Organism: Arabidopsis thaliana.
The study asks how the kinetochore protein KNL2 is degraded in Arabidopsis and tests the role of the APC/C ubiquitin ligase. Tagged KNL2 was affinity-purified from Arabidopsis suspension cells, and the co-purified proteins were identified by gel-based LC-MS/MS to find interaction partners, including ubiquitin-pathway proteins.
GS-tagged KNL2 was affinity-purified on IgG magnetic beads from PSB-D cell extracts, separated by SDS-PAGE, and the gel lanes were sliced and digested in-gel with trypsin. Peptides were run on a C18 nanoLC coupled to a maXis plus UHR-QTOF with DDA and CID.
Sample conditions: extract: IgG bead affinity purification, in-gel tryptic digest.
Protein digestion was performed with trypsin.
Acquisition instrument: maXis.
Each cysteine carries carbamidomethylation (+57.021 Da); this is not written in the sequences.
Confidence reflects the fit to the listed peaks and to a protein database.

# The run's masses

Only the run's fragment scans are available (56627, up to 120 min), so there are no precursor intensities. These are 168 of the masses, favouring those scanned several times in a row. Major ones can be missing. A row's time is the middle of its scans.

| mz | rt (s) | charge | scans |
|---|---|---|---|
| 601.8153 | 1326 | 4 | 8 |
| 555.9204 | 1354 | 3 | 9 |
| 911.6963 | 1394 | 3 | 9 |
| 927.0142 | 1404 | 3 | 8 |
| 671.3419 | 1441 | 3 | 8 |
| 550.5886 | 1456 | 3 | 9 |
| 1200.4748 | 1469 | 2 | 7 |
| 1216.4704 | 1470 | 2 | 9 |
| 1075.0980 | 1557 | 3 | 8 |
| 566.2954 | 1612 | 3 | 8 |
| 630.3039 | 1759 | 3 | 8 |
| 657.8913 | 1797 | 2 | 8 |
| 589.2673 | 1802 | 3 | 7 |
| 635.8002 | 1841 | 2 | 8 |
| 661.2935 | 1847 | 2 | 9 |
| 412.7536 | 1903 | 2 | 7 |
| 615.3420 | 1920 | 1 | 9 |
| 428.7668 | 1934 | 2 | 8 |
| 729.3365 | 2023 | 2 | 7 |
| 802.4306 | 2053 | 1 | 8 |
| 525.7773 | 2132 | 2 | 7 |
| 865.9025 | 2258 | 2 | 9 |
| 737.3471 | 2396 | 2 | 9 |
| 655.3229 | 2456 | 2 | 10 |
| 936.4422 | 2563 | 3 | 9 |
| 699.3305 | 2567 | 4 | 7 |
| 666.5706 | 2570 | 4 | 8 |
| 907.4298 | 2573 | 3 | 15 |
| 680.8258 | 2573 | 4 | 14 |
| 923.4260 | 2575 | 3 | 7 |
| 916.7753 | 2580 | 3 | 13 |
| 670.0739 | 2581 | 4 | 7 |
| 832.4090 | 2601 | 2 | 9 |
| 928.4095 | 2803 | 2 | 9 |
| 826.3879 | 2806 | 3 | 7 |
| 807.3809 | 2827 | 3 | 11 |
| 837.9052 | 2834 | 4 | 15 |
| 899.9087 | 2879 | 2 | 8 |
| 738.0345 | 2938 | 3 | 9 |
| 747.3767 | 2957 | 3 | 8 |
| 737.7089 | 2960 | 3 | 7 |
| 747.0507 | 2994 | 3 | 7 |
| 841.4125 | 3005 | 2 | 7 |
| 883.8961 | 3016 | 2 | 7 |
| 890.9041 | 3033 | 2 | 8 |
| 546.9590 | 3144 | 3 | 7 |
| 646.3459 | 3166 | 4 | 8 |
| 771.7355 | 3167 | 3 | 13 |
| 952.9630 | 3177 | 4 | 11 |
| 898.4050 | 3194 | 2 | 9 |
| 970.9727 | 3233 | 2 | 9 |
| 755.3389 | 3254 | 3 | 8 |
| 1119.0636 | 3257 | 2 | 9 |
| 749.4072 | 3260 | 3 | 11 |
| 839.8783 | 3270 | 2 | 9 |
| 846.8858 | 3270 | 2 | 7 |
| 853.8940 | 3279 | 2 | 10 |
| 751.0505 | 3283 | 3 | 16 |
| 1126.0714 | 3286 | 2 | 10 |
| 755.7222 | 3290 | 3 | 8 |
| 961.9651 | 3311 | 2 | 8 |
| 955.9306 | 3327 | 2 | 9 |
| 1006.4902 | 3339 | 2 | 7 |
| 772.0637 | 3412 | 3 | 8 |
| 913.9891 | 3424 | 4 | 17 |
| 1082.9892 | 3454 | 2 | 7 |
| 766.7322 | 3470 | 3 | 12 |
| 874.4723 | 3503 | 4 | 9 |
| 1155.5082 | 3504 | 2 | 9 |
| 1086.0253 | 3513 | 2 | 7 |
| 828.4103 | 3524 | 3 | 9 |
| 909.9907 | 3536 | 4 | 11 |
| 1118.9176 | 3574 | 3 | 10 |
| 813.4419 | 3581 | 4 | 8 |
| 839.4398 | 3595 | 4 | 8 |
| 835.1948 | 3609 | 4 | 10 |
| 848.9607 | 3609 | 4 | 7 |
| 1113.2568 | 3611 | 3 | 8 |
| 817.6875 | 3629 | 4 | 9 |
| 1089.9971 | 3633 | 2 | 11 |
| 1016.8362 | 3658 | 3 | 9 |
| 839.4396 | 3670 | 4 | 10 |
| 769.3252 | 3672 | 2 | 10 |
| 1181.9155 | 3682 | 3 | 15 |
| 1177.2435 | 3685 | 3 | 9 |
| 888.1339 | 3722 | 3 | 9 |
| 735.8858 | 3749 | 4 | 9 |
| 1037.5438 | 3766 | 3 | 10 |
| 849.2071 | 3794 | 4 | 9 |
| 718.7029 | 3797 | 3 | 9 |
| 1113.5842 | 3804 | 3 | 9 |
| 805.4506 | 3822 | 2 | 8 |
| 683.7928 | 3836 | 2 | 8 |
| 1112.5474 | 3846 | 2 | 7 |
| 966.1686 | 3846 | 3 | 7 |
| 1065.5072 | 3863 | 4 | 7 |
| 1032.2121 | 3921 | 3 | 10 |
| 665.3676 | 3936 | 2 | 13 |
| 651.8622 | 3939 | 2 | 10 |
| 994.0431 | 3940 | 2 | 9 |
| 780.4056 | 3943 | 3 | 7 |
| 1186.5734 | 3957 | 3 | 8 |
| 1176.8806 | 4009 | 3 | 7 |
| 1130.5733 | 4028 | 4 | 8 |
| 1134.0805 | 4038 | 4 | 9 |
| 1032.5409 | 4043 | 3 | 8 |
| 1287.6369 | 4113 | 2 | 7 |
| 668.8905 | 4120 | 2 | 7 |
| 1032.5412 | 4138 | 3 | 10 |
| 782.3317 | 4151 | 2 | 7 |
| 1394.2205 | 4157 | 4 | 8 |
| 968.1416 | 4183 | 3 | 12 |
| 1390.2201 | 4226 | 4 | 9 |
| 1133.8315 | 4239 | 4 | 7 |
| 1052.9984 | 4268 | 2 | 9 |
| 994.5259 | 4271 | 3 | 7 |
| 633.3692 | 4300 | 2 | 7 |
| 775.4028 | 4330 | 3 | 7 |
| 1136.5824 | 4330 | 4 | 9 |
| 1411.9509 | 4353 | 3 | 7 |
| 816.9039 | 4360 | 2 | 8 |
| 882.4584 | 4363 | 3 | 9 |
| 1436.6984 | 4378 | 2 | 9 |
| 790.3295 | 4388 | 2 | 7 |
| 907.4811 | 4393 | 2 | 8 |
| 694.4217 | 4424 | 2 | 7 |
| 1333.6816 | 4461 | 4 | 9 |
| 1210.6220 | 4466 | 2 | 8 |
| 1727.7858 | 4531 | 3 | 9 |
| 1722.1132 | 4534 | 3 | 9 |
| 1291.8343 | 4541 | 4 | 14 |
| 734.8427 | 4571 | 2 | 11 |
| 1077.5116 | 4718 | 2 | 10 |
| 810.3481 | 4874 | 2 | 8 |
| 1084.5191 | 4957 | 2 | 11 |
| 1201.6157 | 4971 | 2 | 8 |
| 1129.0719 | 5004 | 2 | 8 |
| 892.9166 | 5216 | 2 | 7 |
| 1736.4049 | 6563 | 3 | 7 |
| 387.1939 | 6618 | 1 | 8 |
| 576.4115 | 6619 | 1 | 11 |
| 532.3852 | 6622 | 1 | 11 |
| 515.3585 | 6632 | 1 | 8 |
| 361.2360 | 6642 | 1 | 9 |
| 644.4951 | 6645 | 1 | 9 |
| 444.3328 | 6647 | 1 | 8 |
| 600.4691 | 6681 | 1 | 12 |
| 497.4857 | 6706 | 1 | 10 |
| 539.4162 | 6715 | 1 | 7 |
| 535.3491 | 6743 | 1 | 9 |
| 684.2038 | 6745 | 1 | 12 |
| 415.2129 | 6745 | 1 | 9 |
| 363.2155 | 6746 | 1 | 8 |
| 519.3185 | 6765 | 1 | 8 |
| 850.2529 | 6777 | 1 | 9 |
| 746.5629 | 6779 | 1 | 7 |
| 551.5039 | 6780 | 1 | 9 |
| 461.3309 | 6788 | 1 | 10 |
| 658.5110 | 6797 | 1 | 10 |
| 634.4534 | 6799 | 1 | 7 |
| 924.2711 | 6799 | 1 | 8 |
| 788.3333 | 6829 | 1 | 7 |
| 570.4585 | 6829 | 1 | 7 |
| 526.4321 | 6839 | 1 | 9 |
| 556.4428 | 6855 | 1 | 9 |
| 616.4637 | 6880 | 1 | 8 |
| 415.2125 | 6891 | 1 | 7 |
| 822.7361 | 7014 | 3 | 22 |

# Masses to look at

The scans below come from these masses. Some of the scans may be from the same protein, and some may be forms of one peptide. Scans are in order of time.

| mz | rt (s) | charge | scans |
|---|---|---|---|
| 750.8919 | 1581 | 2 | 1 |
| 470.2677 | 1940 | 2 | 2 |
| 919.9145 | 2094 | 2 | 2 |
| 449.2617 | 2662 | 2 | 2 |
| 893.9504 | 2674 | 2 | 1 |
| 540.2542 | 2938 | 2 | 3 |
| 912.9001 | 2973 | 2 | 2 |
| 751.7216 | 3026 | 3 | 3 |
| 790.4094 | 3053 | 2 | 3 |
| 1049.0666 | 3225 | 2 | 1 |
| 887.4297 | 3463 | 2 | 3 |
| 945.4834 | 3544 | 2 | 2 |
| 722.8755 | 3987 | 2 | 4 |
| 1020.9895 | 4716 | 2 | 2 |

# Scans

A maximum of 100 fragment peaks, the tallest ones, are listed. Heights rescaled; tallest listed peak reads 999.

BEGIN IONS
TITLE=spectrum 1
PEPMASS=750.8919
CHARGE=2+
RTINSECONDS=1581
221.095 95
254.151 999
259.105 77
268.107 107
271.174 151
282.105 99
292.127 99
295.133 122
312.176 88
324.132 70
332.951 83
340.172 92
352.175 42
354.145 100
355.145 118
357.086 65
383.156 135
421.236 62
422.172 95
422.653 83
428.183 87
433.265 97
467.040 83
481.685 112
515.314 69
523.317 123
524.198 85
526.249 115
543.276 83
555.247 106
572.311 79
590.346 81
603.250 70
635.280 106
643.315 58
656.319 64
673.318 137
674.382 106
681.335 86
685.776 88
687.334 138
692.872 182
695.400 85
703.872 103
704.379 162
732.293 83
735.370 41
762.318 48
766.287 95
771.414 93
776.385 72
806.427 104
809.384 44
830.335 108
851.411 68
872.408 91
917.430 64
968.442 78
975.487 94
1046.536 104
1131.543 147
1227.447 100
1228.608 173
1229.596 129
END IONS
Assignments: b6 = 771.41, y5 = 572.31, y8-NH3++ = 421.24, b5 = 643.32
Proposed sequence: NK[Acetyl]ETQKSAPRDGK
Probability correct: 0.30
Source protein: Benzoate--CoA ligase, peroxisomal (AAE20, Q9SS01), if the peptide is right

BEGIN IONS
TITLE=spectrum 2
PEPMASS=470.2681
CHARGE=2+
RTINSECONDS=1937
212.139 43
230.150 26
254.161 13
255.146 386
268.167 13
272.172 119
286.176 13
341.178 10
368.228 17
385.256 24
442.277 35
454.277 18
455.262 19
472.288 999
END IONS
Assignments: y4 = 472.29, y2-NH3 = 255.15, y2 = 272.17, y3 = 385.26, y4-NH3 = 455.26, y4-H2O = 454.28, y3-NH3 = 368.23, y2-H2O = 254.16
Proposed sequence: EIPAGSLPR
Probability correct: 0.45
Source protein: DNA replication licensing factor MCM6 (MCM6, F4KAB8), if the peptide is right

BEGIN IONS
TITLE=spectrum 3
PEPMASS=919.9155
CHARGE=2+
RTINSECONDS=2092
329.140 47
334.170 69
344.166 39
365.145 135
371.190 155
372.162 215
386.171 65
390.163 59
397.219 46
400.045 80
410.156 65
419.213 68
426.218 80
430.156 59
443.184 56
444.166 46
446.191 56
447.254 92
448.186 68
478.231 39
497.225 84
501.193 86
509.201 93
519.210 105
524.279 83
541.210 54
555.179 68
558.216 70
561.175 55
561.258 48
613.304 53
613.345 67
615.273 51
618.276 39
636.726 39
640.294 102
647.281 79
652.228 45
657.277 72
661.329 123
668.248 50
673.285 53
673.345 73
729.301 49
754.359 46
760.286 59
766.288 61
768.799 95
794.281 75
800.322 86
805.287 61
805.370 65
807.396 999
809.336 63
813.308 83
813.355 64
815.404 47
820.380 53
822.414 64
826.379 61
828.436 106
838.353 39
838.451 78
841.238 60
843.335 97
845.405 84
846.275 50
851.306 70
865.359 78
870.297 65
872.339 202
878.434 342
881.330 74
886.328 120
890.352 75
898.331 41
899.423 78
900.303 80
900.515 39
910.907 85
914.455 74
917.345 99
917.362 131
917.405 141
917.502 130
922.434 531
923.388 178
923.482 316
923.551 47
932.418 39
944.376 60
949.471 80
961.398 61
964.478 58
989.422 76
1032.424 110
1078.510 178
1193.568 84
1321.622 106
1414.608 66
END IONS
Assignments: y7 = 807.40, y8 = 878.43, b3-H2O = 372.16, b7-H2O = 872.34, y10 = 1078.51, int(LEQ) = 371.19, b9 = 1032.42, b4 = 519.21, b4-H2O = 501.19, prec-H2O++ = 910.91, y4 = 524.28, y9 = 949.47, b7 = 890.35, b13 = 1414.61, b8 = 961.40, int(QNEA) = 443.18
Proposed sequence: EM[Oxidation]LEQNEAAPDAVSYR
Probability correct: 0.99
Source protein: Pentatricopeptide repeat-containing protein At3g53700, chloroplastic (AN1_LOCUS15741, A0A654FH10)

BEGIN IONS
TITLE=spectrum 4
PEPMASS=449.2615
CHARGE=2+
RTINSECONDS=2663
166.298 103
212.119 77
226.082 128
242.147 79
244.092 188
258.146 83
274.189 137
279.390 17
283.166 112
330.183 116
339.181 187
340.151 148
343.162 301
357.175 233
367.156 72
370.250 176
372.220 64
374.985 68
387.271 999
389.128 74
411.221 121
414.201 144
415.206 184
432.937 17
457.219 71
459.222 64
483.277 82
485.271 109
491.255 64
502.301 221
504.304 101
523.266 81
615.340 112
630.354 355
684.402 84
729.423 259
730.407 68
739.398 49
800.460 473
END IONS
Assignments: y3 = 387.27, y7 = 800.46, y5 = 630.35, int(VQD) = 343.16, y6 = 729.42, int(QDL) = 357.18, y4 = 502.30, int(QD) = 244.09, y3-NH3 = 370.25, y2 = 274.19, y4-NH3 = 485.27
Proposed sequence: PAVQDLVR
Probability correct: 0.99
Source protein: Heat shock 70 kDa protein 7, chloroplastic (HSP70-7, Q9LTX9)

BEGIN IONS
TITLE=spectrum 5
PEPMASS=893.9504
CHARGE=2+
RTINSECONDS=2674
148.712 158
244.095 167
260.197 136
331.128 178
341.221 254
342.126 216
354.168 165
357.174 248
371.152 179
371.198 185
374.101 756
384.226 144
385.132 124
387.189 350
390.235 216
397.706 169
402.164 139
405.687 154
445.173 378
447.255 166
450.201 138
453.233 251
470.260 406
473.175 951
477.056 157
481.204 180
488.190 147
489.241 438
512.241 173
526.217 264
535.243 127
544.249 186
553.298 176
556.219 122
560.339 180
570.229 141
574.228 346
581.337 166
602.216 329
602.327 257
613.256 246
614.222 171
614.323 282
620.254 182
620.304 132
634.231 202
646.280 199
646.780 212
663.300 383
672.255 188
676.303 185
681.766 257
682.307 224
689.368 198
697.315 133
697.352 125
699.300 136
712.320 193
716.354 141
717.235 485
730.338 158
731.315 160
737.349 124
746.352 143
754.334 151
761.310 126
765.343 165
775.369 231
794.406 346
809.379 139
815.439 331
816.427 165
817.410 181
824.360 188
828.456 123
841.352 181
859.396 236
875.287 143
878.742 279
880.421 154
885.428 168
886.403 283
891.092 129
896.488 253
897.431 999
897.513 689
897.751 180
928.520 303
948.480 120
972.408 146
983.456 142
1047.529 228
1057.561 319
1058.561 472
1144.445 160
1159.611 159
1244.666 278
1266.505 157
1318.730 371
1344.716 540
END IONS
Assignments: y12 = 1344.72, y4 = 489.24, y7 = 815.44, y9 = 1057.56, y8 = 928.52, y5 = 602.33, b7-H2O = 613.26, b8-H2O = 712.32, prec-NH3++ = 885.43, b8 = 730.34
Proposed sequence: AADGQTSVEINVLQGER
Probability correct: 0.80
Source protein: Heat shock 70 kDa protein 7, chloroplastic (HSP70-7, Q9LTX9) (or a close relative), if the peptide is right

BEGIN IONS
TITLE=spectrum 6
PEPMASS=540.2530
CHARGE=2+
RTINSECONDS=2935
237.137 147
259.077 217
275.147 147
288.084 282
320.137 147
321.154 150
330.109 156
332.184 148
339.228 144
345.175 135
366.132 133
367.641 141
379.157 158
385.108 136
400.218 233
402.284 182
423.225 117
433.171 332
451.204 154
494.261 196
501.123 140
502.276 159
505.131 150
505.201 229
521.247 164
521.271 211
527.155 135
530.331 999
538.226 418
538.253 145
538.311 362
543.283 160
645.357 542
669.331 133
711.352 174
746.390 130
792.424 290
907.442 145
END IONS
Assignments: y4 = 530.33, y5 = 645.36, y6 = 792.42, b3 = 288.08, y3-NH3 = 400.22, y7 = 907.44
Proposed sequence: DGDFDLEIR
Probability correct: 0.99
Source protein: Protein IWS1 homolog 1 (IWS1, F4ICK8)

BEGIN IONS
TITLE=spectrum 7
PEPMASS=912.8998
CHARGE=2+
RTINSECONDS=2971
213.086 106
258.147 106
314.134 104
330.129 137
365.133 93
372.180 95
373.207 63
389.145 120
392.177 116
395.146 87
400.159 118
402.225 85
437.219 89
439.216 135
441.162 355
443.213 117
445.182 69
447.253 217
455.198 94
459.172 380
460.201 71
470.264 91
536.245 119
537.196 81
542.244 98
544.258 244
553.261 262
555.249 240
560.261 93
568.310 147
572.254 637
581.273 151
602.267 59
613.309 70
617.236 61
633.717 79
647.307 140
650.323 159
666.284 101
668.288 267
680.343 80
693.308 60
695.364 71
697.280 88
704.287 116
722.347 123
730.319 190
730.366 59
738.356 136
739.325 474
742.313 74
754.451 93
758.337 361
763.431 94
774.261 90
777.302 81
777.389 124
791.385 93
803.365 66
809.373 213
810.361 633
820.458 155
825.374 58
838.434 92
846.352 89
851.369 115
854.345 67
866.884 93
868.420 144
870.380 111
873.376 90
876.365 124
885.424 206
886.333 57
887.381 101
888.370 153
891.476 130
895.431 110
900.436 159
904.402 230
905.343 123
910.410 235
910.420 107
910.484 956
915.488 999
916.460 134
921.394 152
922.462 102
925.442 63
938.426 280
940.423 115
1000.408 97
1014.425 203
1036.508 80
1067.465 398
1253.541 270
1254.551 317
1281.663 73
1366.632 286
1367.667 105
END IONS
Assignments: b5 = 572.25, y7 = 810.36, y6 = 739.33, y9 = 1067.47, b4 = 459.17, b6 = 758.34, b4-H2O = 441.16, y10 isotope = 1254.55, y11 = 1366.63, y8 = 938.43, y10 = 1253.54, y5 = 668.29, y4 = 553.26, a5 = 544.26, y8-NH3 = 921.39, b3 = 330.13, y3 = 439.22, int(AEEL) = 443.21, y2-H2O = 258.15, b7 = 887.38, int(EEL) = 372.18
Proposed sequence: EAEELWEQAADNYEK
Probability correct: 0.99
Source protein: Protein HLB1 (HLB1, Q9FHY8)

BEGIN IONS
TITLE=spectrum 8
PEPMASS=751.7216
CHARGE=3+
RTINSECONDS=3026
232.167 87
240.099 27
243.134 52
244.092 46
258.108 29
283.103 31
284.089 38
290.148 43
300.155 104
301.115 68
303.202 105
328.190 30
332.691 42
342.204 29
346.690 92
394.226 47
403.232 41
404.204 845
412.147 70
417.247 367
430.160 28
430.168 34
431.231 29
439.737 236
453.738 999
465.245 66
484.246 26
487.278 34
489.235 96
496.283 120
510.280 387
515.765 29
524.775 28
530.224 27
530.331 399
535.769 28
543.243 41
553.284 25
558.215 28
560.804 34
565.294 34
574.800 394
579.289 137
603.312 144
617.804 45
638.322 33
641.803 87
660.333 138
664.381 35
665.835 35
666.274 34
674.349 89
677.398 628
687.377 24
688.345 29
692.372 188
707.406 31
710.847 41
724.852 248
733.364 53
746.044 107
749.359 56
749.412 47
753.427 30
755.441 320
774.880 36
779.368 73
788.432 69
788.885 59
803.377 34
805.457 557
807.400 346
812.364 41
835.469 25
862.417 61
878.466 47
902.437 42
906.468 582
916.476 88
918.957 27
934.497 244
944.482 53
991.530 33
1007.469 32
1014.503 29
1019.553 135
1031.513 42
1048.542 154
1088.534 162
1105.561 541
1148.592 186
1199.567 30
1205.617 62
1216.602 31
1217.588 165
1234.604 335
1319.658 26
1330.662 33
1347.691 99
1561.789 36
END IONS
Assignments: y7++ = 453.74, y7 = 906.47, y8++ = 510.28, b12 = 1234.60, b12-NH3 = 1217.59, y8 = 1019.55, prec-NH3+++ = 746.04, b13 = 1347.69, b13++ = 674.35, b12++ = 617.80, y2 = 290.15, b19-NH3++ = 1031.51, b13-NH3++ = 665.84, b13-NH3 = 1330.66, b12-H2O = 1216.60, b7 = 688.35
Proposed sequence: TLSVASETNPHPIDQLLFDR
Probability correct: 0.30
Source protein: S-adenosyl-L-methionine-dependent methyltransferases superfamily protein (TRM4A, F4JJ52), if the peptide is right

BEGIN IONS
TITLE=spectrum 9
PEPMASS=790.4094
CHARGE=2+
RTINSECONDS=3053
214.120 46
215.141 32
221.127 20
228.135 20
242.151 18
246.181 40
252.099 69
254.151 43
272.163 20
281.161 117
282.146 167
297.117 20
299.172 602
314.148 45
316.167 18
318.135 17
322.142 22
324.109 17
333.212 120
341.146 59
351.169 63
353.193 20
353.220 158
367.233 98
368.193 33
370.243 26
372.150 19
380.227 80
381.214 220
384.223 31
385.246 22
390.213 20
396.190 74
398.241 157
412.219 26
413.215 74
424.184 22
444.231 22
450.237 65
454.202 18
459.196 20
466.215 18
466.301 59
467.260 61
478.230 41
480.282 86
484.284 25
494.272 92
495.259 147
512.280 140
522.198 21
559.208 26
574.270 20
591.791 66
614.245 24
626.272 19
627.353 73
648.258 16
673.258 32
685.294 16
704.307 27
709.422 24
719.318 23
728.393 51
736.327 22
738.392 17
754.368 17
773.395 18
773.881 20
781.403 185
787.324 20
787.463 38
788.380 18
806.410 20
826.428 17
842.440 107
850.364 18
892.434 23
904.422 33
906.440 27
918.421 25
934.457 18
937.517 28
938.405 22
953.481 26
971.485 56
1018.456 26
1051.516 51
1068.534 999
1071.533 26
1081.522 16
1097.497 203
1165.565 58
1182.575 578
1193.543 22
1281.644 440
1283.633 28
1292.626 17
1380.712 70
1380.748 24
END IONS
Assignments: y9 = 1068.53, b3 = 299.17, y10 = 1182.58, y11 = 1281.64, b4-NH3 = 381.21, prec-H2O++ = 781.40, b3-NH3 = 282.15, b4 = 398.24, b5-NH3 = 495.26, b5 = 512.28, y3 = 333.21, b3-H2O = 281.16, y7 = 842.44, b5-H2O = 494.27, y4 = 480.28, b4-H2O = 380.23, int(TFF) = 396.19, y7-NH3++ = 413.22, y5 = 627.35, y12 = 1380.71, y10++ = 591.79, int(NPE) = 341.15, y10-NH3 = 1165.57, y8 = 971.49, y9-NH3 = 1051.52, y6 = 728.39, int(VN) = 214.12, y2 = 246.18, int(AVVN) = 384.22, a4 = 370.24, a5 = 484.28, int(PENTFF) = 736.33
Proposed sequence: QAVVNPENTFFSVK
Probability correct: 0.99
Source protein: Heat shock 70 kDa protein 7, chloroplastic (HSP70-7, Q9LTX9) (or a close relative)

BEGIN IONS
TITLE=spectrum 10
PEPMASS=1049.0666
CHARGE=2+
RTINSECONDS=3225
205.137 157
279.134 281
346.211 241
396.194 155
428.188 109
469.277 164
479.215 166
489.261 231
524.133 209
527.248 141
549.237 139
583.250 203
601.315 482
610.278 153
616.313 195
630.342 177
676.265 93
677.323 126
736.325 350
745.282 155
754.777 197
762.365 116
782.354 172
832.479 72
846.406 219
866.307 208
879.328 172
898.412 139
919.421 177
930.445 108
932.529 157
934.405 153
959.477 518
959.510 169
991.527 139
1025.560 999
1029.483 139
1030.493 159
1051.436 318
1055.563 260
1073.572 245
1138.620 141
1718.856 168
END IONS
Assignments: y10 = 1025.56, b8 = 959.48, b9-NH3 = 1055.56, b7 = 846.41, b5 = 616.31, y6 = 630.34, b4 = 469.28
Proposed sequence: IVQQM[Oxidation]TEIIPGLQGDLPTK
Probability correct: 0.90
Source protein: Glycosyl hydrolase family protein (BGLC1, A0A1P8BG25)

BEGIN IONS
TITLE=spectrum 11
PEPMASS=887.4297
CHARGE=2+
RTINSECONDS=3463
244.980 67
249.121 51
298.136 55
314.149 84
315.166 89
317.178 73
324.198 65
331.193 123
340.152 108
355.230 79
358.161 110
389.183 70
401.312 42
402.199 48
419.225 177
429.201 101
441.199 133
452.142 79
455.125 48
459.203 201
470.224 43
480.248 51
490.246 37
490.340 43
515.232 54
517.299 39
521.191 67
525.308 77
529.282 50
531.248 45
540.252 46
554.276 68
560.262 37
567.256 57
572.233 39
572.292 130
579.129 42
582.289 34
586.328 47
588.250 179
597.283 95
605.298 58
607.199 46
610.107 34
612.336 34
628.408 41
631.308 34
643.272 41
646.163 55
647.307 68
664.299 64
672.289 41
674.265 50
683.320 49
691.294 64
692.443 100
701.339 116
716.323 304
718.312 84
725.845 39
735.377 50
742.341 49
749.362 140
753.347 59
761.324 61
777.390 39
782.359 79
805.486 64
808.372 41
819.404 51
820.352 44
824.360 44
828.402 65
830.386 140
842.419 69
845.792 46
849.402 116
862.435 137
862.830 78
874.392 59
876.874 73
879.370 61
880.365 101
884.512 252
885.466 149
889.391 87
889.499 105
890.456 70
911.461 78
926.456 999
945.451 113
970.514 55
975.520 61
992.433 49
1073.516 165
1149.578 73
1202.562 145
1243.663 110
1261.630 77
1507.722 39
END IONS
Assignments: y8 = 926.46, y6 = 716.32, b4 = 459.20, y9 = 1073.52, y10 = 1202.56, b7-H2O = 830.39, b4-H2O = 441.20, b5 = 572.29, b6 = 701.34, b8 = 945.45, b3 = 358.16, b3-H2O = 340.15, b5-H2O = 554.28, b6-H2O = 683.32
Proposed sequence: IDETLEFPLPGEEER
Probability correct: 0.99
Source protein: hypothetical protein (AT9943_LOCUS19349, A0A7G2F8C9)

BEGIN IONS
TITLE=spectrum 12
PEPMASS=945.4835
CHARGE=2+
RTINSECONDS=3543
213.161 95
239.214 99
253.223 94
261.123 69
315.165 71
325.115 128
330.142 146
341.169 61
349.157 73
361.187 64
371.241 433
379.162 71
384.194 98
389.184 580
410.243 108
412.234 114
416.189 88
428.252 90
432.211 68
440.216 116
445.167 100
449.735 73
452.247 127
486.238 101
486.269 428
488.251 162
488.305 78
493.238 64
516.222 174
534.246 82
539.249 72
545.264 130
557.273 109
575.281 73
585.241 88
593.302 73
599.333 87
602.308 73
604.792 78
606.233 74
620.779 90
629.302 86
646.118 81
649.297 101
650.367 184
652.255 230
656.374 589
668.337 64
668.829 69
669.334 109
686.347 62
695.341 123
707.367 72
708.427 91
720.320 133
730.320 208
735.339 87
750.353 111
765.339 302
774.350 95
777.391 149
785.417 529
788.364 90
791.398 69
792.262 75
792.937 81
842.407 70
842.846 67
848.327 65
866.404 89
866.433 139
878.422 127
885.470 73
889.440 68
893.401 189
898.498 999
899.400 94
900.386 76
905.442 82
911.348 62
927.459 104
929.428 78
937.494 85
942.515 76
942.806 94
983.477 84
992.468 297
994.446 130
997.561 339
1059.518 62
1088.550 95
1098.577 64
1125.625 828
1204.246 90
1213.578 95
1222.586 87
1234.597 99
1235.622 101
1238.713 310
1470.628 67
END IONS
Assignments: y8 = 898.50, y10 = 1125.63, y6 = 656.37, y7 = 785.42, y3 = 371.24, y4 = 486.27, y9 = 997.56, y11 = 1238.71, b7 = 765.34, b9 = 992.47, b6 = 652.26, b8 = 893.40, b11 = 1234.60
Proposed sequence: GYSSEQIQVLEGLDPVR
Probability correct: 0.99
Source protein: DNA gyrase subunit B, mitochondrial (GYRBM, Q94BZ7)

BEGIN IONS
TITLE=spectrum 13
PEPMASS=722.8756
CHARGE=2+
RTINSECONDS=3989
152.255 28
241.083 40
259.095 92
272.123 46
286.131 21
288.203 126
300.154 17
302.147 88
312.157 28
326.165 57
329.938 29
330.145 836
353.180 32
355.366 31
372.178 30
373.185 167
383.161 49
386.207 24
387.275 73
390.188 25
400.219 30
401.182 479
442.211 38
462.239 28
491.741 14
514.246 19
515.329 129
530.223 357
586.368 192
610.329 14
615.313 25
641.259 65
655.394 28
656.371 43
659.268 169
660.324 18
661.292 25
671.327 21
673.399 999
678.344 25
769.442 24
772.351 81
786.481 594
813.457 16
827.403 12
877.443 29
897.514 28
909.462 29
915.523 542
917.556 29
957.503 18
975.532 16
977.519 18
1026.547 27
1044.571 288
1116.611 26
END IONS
Assignments: y6 = 673.40, b3 = 330.15, y7 = 786.48, y8 = 915.52, b4 = 401.18, b5 = 530.22, y9 = 1044.57, y5 = 586.37, b6 = 659.27, a4 = 373.19, y4 = 515.33, y2 = 288.20, int(EE) = 259.10, a3 = 302.15, b7 = 772.35, y3 = 387.28, b6-H2O = 641.26, int(AAE) = 272.12, y6-NH3 = 656.37, int(EE-H2O) = 241.08, int(EEI) = 372.18, int(ISAQ) = 400.22, y6-H2O = 655.39, y8-H2O = 897.51, y9-H2O = 1026.55
Proposed sequence: [Gln->pyro-Glu]-QFAAEEISAQVLR
Probability correct: 0.99
Source protein: Heat shock 70 kDa protein 7, chloroplastic (HSP70-7, Q9LTX9) (or a close relative)

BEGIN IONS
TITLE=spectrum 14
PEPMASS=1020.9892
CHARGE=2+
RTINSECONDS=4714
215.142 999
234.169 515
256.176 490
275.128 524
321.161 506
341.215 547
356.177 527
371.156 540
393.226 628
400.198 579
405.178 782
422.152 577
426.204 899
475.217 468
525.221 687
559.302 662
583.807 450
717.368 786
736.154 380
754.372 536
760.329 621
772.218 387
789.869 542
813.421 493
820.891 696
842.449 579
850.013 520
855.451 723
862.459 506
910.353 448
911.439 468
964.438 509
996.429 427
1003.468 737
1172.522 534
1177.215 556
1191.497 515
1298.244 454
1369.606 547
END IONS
Assignments: no assignments
Proposed sequence: unidentified

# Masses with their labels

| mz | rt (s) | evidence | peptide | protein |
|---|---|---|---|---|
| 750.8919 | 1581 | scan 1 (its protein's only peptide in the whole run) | NK[Acetyl]ETQKSAPRDGK (only a guess) | AAE20, if the peptide is right (rests on one peptide) |
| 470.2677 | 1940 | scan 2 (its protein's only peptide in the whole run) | EIPAGSLPR (only a guess) | MCM6, if the peptide is right (rests on one peptide) |
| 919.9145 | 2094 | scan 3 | EM[Oxidation]LEQNEAAPDAVSYR | Pentatricopeptide repeat-containing protein At3g53700, chloroplastic (A0A654FH10) |
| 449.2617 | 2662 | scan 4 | PAVQDLVR | HSP70-7 |
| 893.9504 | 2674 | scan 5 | AADGQTSVEINVLQGER (uncertain) | HSP70-7 (or a close relative), if the peptide is right |
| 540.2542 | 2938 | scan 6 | DGDFDLEIR | IWS1 |
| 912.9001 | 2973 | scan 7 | EAEELWEQAADNYEK | HLB1 |
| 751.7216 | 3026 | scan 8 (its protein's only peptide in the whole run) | TLSVASETNPHPIDQLLFDR (only a guess) | TRM4A, if the peptide is right (rests on one peptide) |
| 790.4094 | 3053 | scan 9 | QAVVNPENTFFSVK | HSP70-7 (or a close relative) |
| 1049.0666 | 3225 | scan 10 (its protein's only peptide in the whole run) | IVQQM[Oxidation]TEIIPGLQGDLPTK | BGLC1 (rests on one peptide) |
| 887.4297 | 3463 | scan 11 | IDETLEFPLPGEEER | hypothetical protein (A0A7G2F8C9) |
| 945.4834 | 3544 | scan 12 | GYSSEQIQVLEGLDPVR | GYRBM |
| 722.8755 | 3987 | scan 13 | [Gln->pyro-Glu]-QFAAEEISAQVLR | HSP70-7 (or a close relative) |
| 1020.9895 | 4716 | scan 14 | unknown | - |

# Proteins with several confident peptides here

- Scans 4, 9 and 13: 3 peptides of Heat shock 70 kDa protein 7, chloroplastic (HSP70-7, Q9LTX9). These scans cover residues 133-146, 185-197 and 418-425 of its 718 residues. 2 of the peptides could also come from a close relative. Scan 5 may belong here too.